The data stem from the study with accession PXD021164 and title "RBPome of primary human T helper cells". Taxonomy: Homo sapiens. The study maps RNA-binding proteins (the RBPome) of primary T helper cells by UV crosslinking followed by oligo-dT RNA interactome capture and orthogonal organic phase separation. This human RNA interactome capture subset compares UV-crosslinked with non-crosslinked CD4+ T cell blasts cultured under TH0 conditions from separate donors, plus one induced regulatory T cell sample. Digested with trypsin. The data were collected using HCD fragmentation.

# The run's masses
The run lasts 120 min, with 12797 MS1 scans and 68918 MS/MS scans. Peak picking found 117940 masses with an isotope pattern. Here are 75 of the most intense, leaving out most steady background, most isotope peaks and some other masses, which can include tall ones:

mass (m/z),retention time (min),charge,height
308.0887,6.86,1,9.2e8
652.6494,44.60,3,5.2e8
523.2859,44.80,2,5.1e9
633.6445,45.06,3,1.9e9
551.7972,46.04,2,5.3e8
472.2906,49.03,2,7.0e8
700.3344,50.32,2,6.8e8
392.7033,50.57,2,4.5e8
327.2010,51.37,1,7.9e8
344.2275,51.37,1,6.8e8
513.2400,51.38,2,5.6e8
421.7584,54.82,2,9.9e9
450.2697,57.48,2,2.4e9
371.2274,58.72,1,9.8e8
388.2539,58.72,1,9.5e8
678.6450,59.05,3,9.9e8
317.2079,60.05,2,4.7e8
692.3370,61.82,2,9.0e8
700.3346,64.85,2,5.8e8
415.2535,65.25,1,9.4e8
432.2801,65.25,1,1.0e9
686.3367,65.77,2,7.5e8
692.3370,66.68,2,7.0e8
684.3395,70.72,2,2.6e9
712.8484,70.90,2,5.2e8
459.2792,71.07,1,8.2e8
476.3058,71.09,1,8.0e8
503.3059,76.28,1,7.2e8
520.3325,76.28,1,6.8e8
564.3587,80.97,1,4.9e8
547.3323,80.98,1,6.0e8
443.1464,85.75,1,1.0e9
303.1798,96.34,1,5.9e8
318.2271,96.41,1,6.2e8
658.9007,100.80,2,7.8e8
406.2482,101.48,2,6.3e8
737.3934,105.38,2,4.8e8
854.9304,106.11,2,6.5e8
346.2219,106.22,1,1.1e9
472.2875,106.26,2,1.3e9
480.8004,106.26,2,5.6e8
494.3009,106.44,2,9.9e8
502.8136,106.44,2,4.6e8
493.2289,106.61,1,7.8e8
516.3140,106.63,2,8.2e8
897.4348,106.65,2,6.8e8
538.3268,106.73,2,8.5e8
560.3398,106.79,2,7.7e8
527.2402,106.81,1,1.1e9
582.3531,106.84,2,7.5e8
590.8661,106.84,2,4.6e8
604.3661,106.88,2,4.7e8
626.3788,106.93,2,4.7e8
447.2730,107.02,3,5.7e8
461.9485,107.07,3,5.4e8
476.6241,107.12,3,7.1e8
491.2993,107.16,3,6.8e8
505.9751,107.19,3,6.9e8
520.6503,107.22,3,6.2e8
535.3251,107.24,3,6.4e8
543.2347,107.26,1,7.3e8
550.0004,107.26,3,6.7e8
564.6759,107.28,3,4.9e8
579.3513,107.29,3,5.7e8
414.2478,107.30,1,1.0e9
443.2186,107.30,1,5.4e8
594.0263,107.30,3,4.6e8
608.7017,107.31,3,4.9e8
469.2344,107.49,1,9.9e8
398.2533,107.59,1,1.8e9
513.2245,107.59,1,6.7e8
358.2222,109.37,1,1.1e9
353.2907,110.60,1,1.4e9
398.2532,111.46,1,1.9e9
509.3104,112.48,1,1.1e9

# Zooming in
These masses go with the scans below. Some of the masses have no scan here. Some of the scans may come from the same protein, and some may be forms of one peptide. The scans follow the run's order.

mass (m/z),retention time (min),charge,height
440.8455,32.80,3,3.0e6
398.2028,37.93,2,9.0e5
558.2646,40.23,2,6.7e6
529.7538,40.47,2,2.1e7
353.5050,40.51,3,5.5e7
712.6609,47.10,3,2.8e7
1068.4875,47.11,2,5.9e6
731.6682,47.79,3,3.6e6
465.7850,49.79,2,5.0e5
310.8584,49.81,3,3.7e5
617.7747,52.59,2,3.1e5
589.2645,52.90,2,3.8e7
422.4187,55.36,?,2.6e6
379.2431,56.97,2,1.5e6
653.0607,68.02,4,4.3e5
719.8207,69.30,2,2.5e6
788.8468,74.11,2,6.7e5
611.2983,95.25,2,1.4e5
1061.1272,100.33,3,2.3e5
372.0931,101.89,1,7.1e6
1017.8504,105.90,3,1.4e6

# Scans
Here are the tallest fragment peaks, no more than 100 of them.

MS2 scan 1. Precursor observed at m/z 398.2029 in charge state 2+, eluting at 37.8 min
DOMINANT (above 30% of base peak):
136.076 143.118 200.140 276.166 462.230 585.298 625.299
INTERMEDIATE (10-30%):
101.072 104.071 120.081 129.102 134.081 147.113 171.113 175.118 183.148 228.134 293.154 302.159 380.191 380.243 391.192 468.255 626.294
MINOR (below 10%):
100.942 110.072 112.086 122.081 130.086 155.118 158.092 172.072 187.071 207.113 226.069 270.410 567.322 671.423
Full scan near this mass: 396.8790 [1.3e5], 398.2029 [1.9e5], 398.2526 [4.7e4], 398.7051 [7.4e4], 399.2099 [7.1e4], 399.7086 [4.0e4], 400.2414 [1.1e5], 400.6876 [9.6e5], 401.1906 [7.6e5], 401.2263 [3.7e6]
Top candidate: GLYADTR
Confidence: 98%
Also possible: n/a
Marked peaks: [(175.118, "y(1)"), (276.166, "y(2)"), (391.192, "y(3)"), (462.230, "y(4)"), (625.299, "y(5)"), (171.113, "b(2)"), (158.092, "y(1)-17"), (143.118, "a(2)"), (187.071, "int. AD"), (112.086, "immonium R-17"), (136.076, "immonium Y")]

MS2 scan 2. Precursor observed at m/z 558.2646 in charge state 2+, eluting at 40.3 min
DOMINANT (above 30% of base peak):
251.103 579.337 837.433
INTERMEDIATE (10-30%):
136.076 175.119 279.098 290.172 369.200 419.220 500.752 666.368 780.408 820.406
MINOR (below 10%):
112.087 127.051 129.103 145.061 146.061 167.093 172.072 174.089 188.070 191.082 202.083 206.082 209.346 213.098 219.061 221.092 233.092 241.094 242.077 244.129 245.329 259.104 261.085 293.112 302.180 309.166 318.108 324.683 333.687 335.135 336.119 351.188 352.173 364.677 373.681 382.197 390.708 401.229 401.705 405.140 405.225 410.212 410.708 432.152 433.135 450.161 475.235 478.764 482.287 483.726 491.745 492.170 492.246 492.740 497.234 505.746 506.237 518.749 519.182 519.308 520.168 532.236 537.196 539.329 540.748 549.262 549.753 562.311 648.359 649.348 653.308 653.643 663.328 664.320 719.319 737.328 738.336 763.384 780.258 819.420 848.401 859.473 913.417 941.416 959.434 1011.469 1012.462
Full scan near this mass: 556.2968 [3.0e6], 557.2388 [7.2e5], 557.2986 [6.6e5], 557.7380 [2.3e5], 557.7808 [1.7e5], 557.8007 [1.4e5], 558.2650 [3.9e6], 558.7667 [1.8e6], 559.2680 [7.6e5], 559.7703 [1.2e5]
Top candidate: DYGNSPLH[+57.0215]R
Confidence: 90%
Also possible: n/a
Marked peaks: [(175.119, "y(1)"), (369.200, "y(2)"), (482.287, "y(3)"), (579.337, "y(4)"), (290.172, "y(4)(2+)"), (666.368, "y(5)"), (333.687, "y(5)(2+)"), (780.408, "y(6)"), (390.708, "y(6)(2+)"), (837.433, "y(7)"), (419.220, "y(7)(2+)"), (500.752, "y(8)(2+)"), (279.098, "b(2)"), (336.119, "b(3)"), (450.161, "b(4)"), (537.196, "b(5)"), (941.416, "b(8)"), (351.188, "y(2)-18"), (352.173, "y(2)-17"), (562.311, "y(4)-17"), (648.359, "y(5)-18"), (649.348, "y(5)-17"), (324.683, "y(5)-18(2+)"), (763.384, "y(6)-17"), (382.197, "y(6)-17(2+)"), (819.420, "y(7)-18"), (820.406, "y(7)-17"), (410.212, "y(7)-18(2+)"), (410.708, "y(7)-17(2+)"), (491.745, "y(8)-18(2+)"), (261.085, "b(2)-18"), (318.108, "b(3)-18"), (432.152, "b(4)-18"), (433.135, "b(4)-17"), (519.182, "b(5)-18"), (520.168, "b(5)-17"), (251.103, "a(2)"), (913.417, "a(8)"), (549.262, "precursor-18(2+)"), (549.753, "precursor-17(2+)"), (172.072, "int. GN"), (174.089, "int. NS-28"), (202.083, "int. NS"), (221.092, "int. YG"), (241.094, "int. GNS-18"), (259.104, "int. GNS"), (335.135, "int. YGN"), (405.225, "int. PLH[+57.0215]"), (112.087, "immonium R-17"), (136.076, "immonium Y")]

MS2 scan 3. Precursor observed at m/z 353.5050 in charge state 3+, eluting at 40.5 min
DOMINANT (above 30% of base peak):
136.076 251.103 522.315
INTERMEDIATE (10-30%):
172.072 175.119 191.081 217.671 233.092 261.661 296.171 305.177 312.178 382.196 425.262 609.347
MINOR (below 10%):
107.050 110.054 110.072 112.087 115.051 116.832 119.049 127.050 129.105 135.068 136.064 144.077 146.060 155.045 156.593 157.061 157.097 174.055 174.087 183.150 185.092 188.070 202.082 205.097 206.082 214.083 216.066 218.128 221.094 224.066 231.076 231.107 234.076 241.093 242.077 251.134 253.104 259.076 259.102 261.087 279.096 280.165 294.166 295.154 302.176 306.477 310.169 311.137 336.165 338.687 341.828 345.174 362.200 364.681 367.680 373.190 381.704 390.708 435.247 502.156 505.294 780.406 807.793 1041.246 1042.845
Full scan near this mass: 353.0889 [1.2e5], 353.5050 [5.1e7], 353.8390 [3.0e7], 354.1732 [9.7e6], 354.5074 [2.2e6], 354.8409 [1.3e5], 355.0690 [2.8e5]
Against scan 2, this peptide measures about 57.02 Da lighter. Shared peaks include scan 2's b(2) and y(1). Moved by the same mass, divided by the ion's charge: that scan's y(2) to 312.178, y(3) to 425.262, y(4) to 522.315, y(4)(2+) to 261.661, y(5) to 609.347.
Top candidate: DYGNSPLHR
Confidence: 99%
Also possible: n/a
Marked peaks: [(175.119, "y(1)"), (312.178, "y(2)"), (156.593, "y(2)(2+)"), (425.262, "y(3)"), (522.315, "y(4)"), (261.661, "y(4)(2+)"), (609.347, "y(5)"), (305.177, "y(5)(2+)"), (362.200, "y(6)(2+)"), (780.406, "y(7)"), (390.708, "y(7)(2+)"), (279.096, "b(2)"), (294.166, "y(2)-18"), (295.154, "y(2)-17"), (296.171, "y(5)-18(2+)"), (381.704, "y(7)-18(2+)"), (382.196, "y(7)-17(2+)"), (261.087, "b(2)-18"), (251.103, "a(2)"), (144.077, "int. GN-28"), (157.097, "int. SP-28"), (172.072, "int. GN"), (174.087, "int. NS-28"), (185.092, "int. SP"), (202.082, "int. NS"), (221.094, "int. YG"), (241.093, "int. GNS-18"), (259.102, "int. GNS"), (110.072, "immonium H"), (112.087, "immonium R-17"), (136.076, "immonium Y")]

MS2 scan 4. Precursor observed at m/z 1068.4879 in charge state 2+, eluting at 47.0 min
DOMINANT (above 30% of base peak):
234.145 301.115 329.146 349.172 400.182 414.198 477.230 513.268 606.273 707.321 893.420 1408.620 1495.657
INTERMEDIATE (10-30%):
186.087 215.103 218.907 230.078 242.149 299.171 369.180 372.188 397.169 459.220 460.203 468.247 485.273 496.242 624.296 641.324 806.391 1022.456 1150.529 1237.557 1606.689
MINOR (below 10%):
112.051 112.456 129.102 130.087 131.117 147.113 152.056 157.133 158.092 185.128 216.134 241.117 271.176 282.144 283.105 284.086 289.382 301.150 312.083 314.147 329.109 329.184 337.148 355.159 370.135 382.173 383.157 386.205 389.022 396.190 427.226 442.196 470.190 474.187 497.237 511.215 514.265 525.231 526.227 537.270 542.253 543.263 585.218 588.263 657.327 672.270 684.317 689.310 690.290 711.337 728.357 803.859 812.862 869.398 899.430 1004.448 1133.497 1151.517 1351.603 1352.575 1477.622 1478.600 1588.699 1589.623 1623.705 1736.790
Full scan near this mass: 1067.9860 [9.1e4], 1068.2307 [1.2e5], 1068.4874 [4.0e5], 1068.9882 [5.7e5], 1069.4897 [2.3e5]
Top candidate: VDNALQSGNSQESVTEQDSK
Confidence: 99%
Also possible: n/a
Marked peaks: [(147.113, "y(1)"), (234.145, "y(2)"), (349.172, "y(3)"), (477.230, "y(4)"), (606.273, "y(5)"), (707.321, "y(6)"), (806.391, "y(7)"), (893.420, "y(8)"), (1022.456, "y(9)"), (1150.529, "y(10)"), (1237.557, "y(11)"), (1351.603, "y(12)"), (1408.620, "y(13)"), (1495.657, "y(14)"), (1623.705, "y(15)"), (1736.790, "y(16)"), (215.103, "b(2)"), (329.146, "b(3)"), (400.182, "b(4)"), (513.268, "b(5)"), (641.324, "b(6)"), (728.357, "b(7)"), (899.430, "b(9)"), (129.102, "y(1)-18"), (130.087, "y(1)-17"), (216.134, "y(2)-18"), (459.220, "y(4)-18"), (460.203, "y(4)-17"), (588.263, "y(5)-18"), (689.310, "y(6)-18"), (690.290, "y(6)-17"), (1004.448, "y(9)-18"), (1133.497, "y(10)-17"), (1606.689, "y(15)-17"), (382.173, "b(4)-18"), (383.157, "b(4)-17"), (496.242, "b(5)-17"), (624.296, "b(6)-17"), (711.337, "b(7)-17"), (301.150, "a(3)"), (372.188, "a(4)"), (485.273, "a(5)"), (157.133, "int. AL-28"), (158.092, "int. NA-28"), (185.128, "int. AL"), (186.087, "int. NA"), (230.078, "int. DN"), (242.149, "int. LQ"), (299.171, "int. NAL"), (301.115, "int. DNA"), (329.184, "int. LQS"), (386.205, "int. LQSG"), (414.198, "int. DNAL"), (474.187, "int. TEQD")]

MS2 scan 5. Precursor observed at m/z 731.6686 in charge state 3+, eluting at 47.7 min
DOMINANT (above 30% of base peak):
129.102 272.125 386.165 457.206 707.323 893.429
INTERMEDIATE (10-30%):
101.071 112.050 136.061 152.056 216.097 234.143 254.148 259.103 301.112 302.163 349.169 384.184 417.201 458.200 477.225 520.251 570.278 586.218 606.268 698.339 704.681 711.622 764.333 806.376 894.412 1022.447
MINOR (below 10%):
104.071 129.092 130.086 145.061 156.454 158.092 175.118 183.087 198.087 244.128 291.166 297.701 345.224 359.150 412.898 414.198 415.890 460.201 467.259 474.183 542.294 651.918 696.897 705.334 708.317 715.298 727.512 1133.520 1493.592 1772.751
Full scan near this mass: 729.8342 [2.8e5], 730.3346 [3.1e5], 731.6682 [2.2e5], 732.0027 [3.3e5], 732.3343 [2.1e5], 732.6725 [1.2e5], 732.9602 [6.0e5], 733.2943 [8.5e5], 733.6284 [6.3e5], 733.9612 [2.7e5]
Relative to scan 4, the neutral mass is about 57.02 Da heavier. The peaks in common include scan 4's y(2), y(3), y(4), y(5), y(6), y(7), y(8) and y(9). Shifted by that mass: scan 4's b(2) to 272.125, b(3) to 386.165, b(4) to 457.206, b(5) to 570.278, b(6) to 698.339.
Top candidate: [+57.0215]-VDNALQSGNSQESVTEQDSK
Confidence: 70%
Also possible: n/a
Marked peaks: [(234.143, "y(2)"), (349.169, "y(3)"), (477.225, "y(4)"), (606.268, "y(5)"), (707.323, "y(6)"), (806.376, "y(7)"), (893.429, "y(8)"), (1022.447, "y(9)"), (272.125, "b(2)"), (386.165, "b(3)"), (457.206, "b(4)"), (570.278, "b(5)"), (698.339, "b(6)"), (130.086, "y(1)-17"), (460.201, "y(4)-17"), (129.102, "a(1)"), (244.128, "a(2)"), (145.061, "int. SG"), (198.087, "int. QS-18"), (216.097, "int. QS"), (259.103, "int. SGN"), (301.112, "int. DNA"), (414.198, "int. DNAL"), (474.183, "int. TEQD"), (101.071, "immonium Q")]

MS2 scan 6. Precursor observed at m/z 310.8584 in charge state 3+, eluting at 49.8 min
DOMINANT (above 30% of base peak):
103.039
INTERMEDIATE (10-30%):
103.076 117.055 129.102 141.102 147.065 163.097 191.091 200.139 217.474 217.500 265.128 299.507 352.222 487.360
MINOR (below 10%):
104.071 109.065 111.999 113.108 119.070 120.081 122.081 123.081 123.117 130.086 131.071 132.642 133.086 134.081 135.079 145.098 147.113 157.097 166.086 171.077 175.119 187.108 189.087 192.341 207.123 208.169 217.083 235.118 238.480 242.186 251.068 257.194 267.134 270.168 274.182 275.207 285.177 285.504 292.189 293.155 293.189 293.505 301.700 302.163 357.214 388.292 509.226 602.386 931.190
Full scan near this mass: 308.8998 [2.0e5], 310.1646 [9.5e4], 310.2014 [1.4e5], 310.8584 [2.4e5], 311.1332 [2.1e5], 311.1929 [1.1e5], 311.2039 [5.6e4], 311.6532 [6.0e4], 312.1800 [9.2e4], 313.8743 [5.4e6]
Top candidate: NLTDVIKK
Confidence: 99%
Also possible: n/a
Marked peaks: [(147.113, "y(1)"), (275.207, "y(2)"), (388.292, "y(3)"), (487.360, "y(4)"), (602.386, "y(5)"), (301.700, "y(5)(2+)"), (352.222, "y(6)(2+)"), (129.102, "y(1)-18"), (130.086, "y(1)-17"), (293.189, "y(5)-17(2+)"), (200.139, "a(2)")]

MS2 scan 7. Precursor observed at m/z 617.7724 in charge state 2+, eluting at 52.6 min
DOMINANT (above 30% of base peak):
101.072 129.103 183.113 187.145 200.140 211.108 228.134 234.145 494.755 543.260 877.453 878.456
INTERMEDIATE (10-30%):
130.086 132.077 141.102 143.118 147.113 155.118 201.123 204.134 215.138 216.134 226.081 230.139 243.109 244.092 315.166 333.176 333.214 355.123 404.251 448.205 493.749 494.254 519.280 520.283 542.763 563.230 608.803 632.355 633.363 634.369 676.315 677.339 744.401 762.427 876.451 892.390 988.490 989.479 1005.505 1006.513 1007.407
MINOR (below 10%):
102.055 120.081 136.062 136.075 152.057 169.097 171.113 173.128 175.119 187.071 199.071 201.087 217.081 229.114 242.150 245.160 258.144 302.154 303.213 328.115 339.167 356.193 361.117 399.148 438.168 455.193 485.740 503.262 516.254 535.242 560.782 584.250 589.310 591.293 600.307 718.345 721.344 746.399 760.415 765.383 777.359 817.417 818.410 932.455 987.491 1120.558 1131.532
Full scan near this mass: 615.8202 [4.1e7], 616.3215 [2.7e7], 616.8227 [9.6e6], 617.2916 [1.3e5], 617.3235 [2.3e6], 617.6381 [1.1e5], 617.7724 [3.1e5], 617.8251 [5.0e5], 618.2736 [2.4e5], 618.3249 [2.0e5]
Top candidate: NLDDTIDDE[+57.0215]K
Confidence: 75%
Also possible: n/a
Marked peaks: [(147.113, "y(1)"), (333.176, "y(2)"), (448.205, "y(3)"), (563.230, "y(4)"), (676.315, "y(5)"), (777.359, "y(6)"), (892.390, "y(7)"), (1007.407, "y(8)"), (228.134, "b(2)"), (129.103, "y(1)-18"), (130.086, "y(1)-17"), (211.108, "b(2)-17"), (200.140, "a(2)"), (315.166, "a(3)")]

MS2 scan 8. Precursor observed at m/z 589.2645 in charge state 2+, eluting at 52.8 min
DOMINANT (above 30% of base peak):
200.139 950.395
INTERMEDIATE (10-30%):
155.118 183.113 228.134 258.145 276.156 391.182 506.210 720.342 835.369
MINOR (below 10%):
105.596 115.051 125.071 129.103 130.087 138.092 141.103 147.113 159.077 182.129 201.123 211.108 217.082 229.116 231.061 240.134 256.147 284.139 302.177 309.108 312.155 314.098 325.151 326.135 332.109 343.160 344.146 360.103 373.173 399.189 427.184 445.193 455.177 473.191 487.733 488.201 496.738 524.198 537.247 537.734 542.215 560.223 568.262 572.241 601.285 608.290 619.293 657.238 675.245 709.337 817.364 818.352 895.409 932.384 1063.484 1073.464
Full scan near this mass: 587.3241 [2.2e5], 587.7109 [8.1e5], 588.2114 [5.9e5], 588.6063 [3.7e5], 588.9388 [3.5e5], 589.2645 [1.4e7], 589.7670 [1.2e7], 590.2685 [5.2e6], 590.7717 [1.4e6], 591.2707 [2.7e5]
Top candidate: NLDDTIDDEK
Confidence: 99%
Also possible: n/a
Marked peaks: [(147.113, "y(1)"), (276.156, "y(2)"), (391.182, "y(3)"), (506.210, "y(4)"), (619.293, "y(5)"), (720.342, "y(6)"), (835.369, "y(7)"), (950.395, "y(8)"), (1063.484, "y(9)"), (228.134, "b(2)"), (343.160, "b(3)"), (129.103, "y(1)-18"), (130.087, "y(1)-17"), (258.145, "y(2)-18"), (373.173, "y(3)-18"), (488.201, "y(4)-18"), (601.285, "y(5)-18"), (817.364, "y(7)-18"), (932.384, "y(8)-18"), (211.108, "b(2)-17"), (325.151, "b(3)-18"), (326.135, "b(3)-17"), (542.215, "b(5)-17"), (200.139, "a(2)"), (217.082, "int. DT"), (231.061, "int. DD"), (314.098, "int. DDT-18"), (332.109, "int. DDT"), (344.146, "int. LDD"), (360.103, "int. DDE"), (445.193, "int. LDDT"), (473.191, "int. IDDE")]

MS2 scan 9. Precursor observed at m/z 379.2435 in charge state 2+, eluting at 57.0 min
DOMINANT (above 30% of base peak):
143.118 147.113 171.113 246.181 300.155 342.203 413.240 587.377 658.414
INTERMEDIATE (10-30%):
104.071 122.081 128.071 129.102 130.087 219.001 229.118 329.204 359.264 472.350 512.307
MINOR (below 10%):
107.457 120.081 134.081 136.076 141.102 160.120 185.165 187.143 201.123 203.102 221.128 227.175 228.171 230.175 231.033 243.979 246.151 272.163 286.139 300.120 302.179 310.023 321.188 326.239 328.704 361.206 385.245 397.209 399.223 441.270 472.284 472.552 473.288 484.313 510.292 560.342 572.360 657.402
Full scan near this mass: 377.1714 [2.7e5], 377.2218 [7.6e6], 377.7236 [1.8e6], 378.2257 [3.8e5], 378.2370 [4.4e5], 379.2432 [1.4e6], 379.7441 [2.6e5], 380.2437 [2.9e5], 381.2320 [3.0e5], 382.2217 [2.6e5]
Top candidate: VADLLVK
Confidence: 99%
Also possible: n/a
Marked peaks: [(147.113, "y(1)"), (246.181, "y(2)"), (359.264, "y(3)"), (472.350, "y(4)"), (587.377, "y(5)"), (658.414, "y(6)"), (171.113, "b(2)"), (286.139, "b(3)"), (399.223, "b(4)"), (512.307, "b(5)"), (129.102, "y(1)-18"), (130.087, "y(1)-17"), (228.171, "y(2)-18"), (143.118, "a(2)"), (484.313, "a(5)"), (201.123, "int. DL-28"), (227.175, "int. LL"), (229.118, "int. DL"), (300.155, "int. ADL"), (342.203, "int. DLL"), (413.240, "int. ADLL"), (441.270, "int. DLLV")]

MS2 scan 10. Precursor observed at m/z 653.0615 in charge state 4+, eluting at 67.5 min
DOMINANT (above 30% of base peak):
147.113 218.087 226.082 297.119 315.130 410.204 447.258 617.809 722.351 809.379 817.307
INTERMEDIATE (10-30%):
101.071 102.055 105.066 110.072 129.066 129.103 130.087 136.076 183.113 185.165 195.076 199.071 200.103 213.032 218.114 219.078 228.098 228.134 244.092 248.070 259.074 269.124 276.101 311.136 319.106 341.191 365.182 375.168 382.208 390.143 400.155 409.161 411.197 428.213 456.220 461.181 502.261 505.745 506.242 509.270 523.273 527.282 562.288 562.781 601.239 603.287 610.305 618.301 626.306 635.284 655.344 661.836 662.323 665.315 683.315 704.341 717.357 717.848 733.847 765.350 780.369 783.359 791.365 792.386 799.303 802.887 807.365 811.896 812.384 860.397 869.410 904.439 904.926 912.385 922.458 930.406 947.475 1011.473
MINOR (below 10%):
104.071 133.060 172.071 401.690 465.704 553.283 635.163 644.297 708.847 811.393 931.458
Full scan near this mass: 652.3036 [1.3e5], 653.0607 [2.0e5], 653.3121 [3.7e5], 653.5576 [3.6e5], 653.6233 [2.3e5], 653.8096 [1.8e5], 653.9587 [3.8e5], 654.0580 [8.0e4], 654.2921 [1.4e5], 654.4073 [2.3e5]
Top candidate: ENALVQM[+15.9949]ADGNQAQLAM[+15.9949]SHLNGHK
Confidence: 99%
Also possible: n/a
Marked peaks: [(147.113, "y(1)"), (341.191, "y(3)"), (505.745, "y(9)(2+)"), (562.288, "y(10)(2+)"), (661.836, "y(12)(2+)"), (811.393, "y(15)(2+)"), (904.439, "y(17)(2+)"), (603.287, "y(17)(3+)"), (244.092, "b(2)"), (315.130, "b(3)"), (428.213, "b(4)"), (527.282, "b(5)"), (655.344, "b(6)"), (129.103, "y(1)-18"), (130.087, "y(1)-17"), (553.283, "y(10)-18(2+)"), (617.809, "y(11)-17(2+)"), (717.357, "y(13)-17(2+)"), (802.887, "y(15)-17(2+)"), (860.397, "y(16)-17(2+)"), (226.082, "b(2)-18"), (297.119, "b(3)-18"), (410.204, "b(4)-18"), (509.270, "b(5)-18"), (102.055, "a(1)"), (375.168, "int. VQM[+15.9949]"), (101.071, "immonium Q"), (110.072, "immonium H")]

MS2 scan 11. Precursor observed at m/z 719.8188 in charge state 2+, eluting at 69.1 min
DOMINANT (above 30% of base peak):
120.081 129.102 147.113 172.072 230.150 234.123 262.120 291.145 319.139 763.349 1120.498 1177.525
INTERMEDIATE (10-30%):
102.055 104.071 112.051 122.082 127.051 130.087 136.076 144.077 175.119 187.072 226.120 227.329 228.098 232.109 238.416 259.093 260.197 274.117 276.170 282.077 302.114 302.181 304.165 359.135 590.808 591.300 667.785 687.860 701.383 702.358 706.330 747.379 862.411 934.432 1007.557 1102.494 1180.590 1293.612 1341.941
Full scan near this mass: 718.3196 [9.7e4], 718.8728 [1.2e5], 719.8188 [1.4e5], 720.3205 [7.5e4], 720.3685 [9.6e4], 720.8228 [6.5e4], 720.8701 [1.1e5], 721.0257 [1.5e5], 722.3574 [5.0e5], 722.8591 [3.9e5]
Top candidate: NFGE[+57.0215]EVDDESLK
Confidence: 40%
Also possible: NFGEEVD[+57.0215]DESLK - 25%; [+57.0215]-NFGEEVDDESLK - 5%
The peaks do not settle the modification site.
Marked peaks (first sequence): [(147.113, "y(1)"), (260.197, "y(2)"), (591.300, "y(5)"), (706.330, "y(6)"), (934.432, "y(8)"), (1120.498, "y(9)"), (1177.525, "y(10)"), (262.120, "b(2)"), (319.139, "b(3)"), (129.102, "y(1)-18"), (130.087, "y(1)-17"), (1102.494, "y(9)-18"), (302.114, "b(3)-17"), (234.123, "a(2)"), (291.145, "a(3)"), (102.055, "immonium E"), (120.081, "immonium F")]

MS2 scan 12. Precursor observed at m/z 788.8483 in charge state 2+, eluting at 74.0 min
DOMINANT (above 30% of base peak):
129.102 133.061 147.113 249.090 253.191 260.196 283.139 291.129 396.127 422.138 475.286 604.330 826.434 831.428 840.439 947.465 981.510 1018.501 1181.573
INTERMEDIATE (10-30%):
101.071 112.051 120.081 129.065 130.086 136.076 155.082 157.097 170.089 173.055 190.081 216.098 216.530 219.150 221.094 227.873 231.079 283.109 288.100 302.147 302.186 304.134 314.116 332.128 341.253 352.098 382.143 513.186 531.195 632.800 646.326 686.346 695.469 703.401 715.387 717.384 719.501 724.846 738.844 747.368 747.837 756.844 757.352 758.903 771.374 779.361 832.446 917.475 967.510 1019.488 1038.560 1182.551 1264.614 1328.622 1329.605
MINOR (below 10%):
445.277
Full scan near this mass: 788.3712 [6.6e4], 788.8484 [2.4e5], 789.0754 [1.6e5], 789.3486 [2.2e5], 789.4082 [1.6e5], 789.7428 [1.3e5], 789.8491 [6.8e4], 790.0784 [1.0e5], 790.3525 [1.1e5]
Top candidate: M[+15.9949]TM[+15.9949]YADEVESQLK
Confidence: 99%
Also possible: n/a
Marked peaks: [(147.113, "y(1)"), (260.196, "y(2)"), (475.286, "y(4)"), (604.330, "y(5)"), (703.401, "y(6)"), (832.446, "y(7)"), (947.465, "y(8)"), (1018.501, "y(9)"), (1181.573, "y(10)"), (1328.622, "y(11)"), (249.090, "b(2)"), (396.127, "b(3)"), (129.102, "y(1)-18"), (130.086, "y(1)-17"), (1264.614, "y(11)-64"), (231.079, "b(2)-18"), (332.128, "b(3)-64"), (221.094, "a(2)"), (756.844, "precursor-64(2+)"), (382.143, "int. M[+15.9949]YA"), (101.071, "immonium Q"), (136.076, "immonium Y"), (757.352, "precursor-64(2+) M+1")]

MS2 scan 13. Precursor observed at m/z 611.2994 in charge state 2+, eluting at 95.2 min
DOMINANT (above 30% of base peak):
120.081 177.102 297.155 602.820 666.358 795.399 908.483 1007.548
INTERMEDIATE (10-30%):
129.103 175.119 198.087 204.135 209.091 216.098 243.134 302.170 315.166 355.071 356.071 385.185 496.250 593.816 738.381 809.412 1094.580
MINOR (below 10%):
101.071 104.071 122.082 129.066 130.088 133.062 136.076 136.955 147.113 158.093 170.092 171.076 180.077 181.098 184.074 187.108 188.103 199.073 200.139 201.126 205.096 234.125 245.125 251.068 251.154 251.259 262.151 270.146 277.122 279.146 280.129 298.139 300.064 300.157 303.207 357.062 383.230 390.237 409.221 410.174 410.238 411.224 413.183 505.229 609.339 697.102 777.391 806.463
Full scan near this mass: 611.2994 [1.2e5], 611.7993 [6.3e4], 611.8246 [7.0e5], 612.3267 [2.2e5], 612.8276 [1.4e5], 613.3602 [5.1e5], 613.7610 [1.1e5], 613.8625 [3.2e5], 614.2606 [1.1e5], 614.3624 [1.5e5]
Top candidate: [-17.0265]-QPGFASNFSVGK
Confidence: 90%
Also possible: n/a
Marked peaks: [(147.113, "y(1)"), (204.135, "y(2)"), (303.207, "y(3)"), (390.237, "y(4)"), (738.381, "y(7)"), (809.412, "y(8)"), (209.091, "b(2)"), (413.183, "b(4)"), (129.103, "y(1)-18"), (130.088, "y(1)-17"), (187.108, "y(2)-17"), (181.098, "a(2)"), (385.185, "a(4)"), (101.071, "immonium Q"), (120.081, "immonium F")]
Further peaks fit a co-eluting peptide: QSVLEGLSFSR, 2+, precursor 611.82. Ions: y(1) 175.119, b(2) 216.098, y(2) 262.151, b(3) 315.166, y(3) 409.221, y(4) 496.250, y(5) 609.339, y(6) 666.358, y(7) 795.399, y(8) 908.483

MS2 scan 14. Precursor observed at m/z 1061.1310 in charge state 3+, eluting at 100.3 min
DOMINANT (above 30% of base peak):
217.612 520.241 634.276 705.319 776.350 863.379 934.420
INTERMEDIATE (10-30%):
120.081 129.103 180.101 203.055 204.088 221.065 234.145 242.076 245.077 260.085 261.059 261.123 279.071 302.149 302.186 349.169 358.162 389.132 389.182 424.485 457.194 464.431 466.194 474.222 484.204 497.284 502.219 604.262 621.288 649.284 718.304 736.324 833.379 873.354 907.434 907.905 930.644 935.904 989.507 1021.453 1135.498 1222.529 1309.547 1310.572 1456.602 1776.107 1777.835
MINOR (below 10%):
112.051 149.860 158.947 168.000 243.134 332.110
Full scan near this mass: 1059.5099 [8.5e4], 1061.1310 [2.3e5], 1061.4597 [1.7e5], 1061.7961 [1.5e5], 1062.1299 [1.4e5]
Top candidate: GSDELFSTC[+57.0215]VTNGPFIM[+15.9949]SSNSASAANGNDSK
Confidence: 99%
Also possible: n/a
Marked peaks: [(234.145, "y(2)"), (349.169, "y(3)"), (520.241, "y(5)"), (634.276, "y(6)"), (705.319, "y(7)"), (776.350, "y(8)"), (863.379, "y(9)"), (934.420, "y(10)"), (1021.453, "y(11)"), (1135.498, "y(12)"), (1222.529, "y(13)"), (1309.547, "y(14)"), (1456.602, "y(15)"), (935.904, "y(19)(2+)"), (260.085, "b(3)"), (389.132, "b(4)"), (502.219, "b(5)"), (649.284, "b(6)"), (736.324, "b(7)"), (129.103, "y(1)-18"), (242.076, "b(3)-18"), (484.204, "b(5)-18"), (718.304, "b(7)-18"), (474.222, "a(5)"), (621.288, "a(6)"), (243.134, "int. EL"), (245.077, "int. DE"), (302.149, "int. GPF"), (332.110, "int. SDE"), (358.162, "int. DEL"), (120.081, "immonium F")]

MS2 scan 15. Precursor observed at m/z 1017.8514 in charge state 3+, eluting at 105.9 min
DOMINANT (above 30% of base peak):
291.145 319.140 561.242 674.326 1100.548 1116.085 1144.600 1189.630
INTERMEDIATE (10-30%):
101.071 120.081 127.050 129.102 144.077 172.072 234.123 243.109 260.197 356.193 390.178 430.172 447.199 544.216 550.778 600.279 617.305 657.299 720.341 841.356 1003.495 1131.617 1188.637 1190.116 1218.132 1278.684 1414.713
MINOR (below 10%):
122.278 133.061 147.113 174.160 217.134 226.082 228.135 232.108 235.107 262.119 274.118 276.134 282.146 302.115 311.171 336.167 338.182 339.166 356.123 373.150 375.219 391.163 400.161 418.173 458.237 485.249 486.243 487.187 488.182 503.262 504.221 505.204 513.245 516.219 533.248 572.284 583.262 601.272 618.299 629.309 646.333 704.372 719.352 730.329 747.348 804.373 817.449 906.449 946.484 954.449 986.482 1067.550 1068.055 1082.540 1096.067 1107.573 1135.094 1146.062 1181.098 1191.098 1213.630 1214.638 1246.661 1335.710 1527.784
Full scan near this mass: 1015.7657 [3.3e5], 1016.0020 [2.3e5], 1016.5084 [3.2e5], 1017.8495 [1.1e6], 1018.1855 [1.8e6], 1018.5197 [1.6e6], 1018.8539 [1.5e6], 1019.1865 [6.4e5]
Top candidate: [+57.0215]-NFQNIFPPSATLHLSNIPPSVSEEDLK
Confidence: 65%
Also possible: n/a
Marked peaks: [(147.113, "y(1)"), (260.197, "y(2)"), (720.341, "y(6)"), (906.449, "y(8)"), (1003.495, "y(9)"), (1100.548, "y(10)"), (550.778, "y(10)(2+)"), (1213.630, "y(11)"), (1414.713, "y(13)"), (1527.784, "y(14)"), (1067.550, "y(20)(2+)"), (1116.085, "y(21)(2+)"), (172.072, "b(1)"), (319.140, "b(2)"), (447.199, "b(3)"), (561.242, "b(4)"), (674.326, "b(5)"), (129.102, "y(1)-18"), (1082.540, "y(10)-18"), (1107.573, "y(21)-17(2+)"), (1181.098, "y(22)-17(2+)"), (302.115, "b(2)-17"), (430.172, "b(3)-17"), (544.216, "b(4)-17"), (657.299, "b(5)-17"), (804.373, "b(6)-17"), (144.077, "a(1)"), (291.145, "a(2)"), (533.248, "a(4)"), (646.333, "a(5)"), (228.135, "int. NI"), (243.109, "int. QN"), (276.134, "int. FQ"), (282.146, "int. PPS"), (338.182, "int. HLS"), (356.193, "int. QNI"), (390.178, "int. FQN"), (503.262, "int. FQNI"), (101.071, "immonium Q"), (120.081, "immonium F"), (1068.055, "y(20)(2+) M+1"), (1214.638, "y(11) M+1")]

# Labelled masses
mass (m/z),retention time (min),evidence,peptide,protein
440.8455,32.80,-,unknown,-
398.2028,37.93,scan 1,GLYADTR,NCBP3
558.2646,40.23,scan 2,DYGNSPLH[+57.0215]R,PTBP1
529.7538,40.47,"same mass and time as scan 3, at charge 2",DYGNSPLHR,PTBP1
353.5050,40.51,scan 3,DYGNSPLHR,PTBP1
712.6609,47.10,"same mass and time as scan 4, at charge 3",VDNALQSGNSQESVTEQDSK,IGKC (or a close relative)
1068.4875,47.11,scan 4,VDNALQSGNSQESVTEQDSK,IGKC (or a close relative)
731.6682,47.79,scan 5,[+57.0215]-VDNALQSGNSQESVTEQDSK (uncertain),"IGKC (or a close relative), if the peptide is right"
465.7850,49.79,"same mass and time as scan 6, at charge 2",NLTDVIKK,TDRD7
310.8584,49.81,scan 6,NLTDVIKK,TDRD7
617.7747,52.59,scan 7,NLDDTIDDE[+57.0215]K (uncertain),"PABPC4 (or a close relative), if the peptide is right"
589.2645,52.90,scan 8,NLDDTIDDEK,PABPC4 (or a close relative)
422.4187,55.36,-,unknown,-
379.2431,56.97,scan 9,VADLLVK,TDRD7
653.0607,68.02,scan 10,ENALVQM[+15.9949]ADGNQAQLAM[+15.9949]SHLNGHK,PTBP1
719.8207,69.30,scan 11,NFGE[+57.0215]EVDDESLK (only a guess),"PABPC4, if the peptide is right"
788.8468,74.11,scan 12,M[+15.9949]TM[+15.9949]YADEVESQLK,NCBP3
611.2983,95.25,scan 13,[-17.0265]-QPGFASNFSVGK,TDRD7
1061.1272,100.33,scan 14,GSDELFSTC[+57.0215]VTNGPFIM[+15.9949]SSNSASAANGNDSK,PTBP1
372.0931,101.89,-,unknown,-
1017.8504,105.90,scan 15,[+57.0215]-NFQNIFPPSATLHLSNIPPSVSEEDLK (uncertain),"PTBP1, if the peptide is right"

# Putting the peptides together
- Scans 1 and 12: 2 peptides of Nuclear cap-binding protein subunit 3 (NCBP3, Q53F19). These scans cover residues 422-434 and 532-538 of its 620 residues.
- Scans 2, 3, 10 and 14: 3 peptides of Polypyrimidine tract-binding protein 1 (PTBP1, P26599). These scans cover residues 15-45, 401-424 and 455-463 of its 557 residues. Scan 15 may belong here too.
- Scans 6, 9 and 13: 3 peptides of Tudor domain-containing protein 7 (TDRD7, Q8NHU6). These scans cover residues 125-136, 345-351 and 880-887 of its 1098 residues.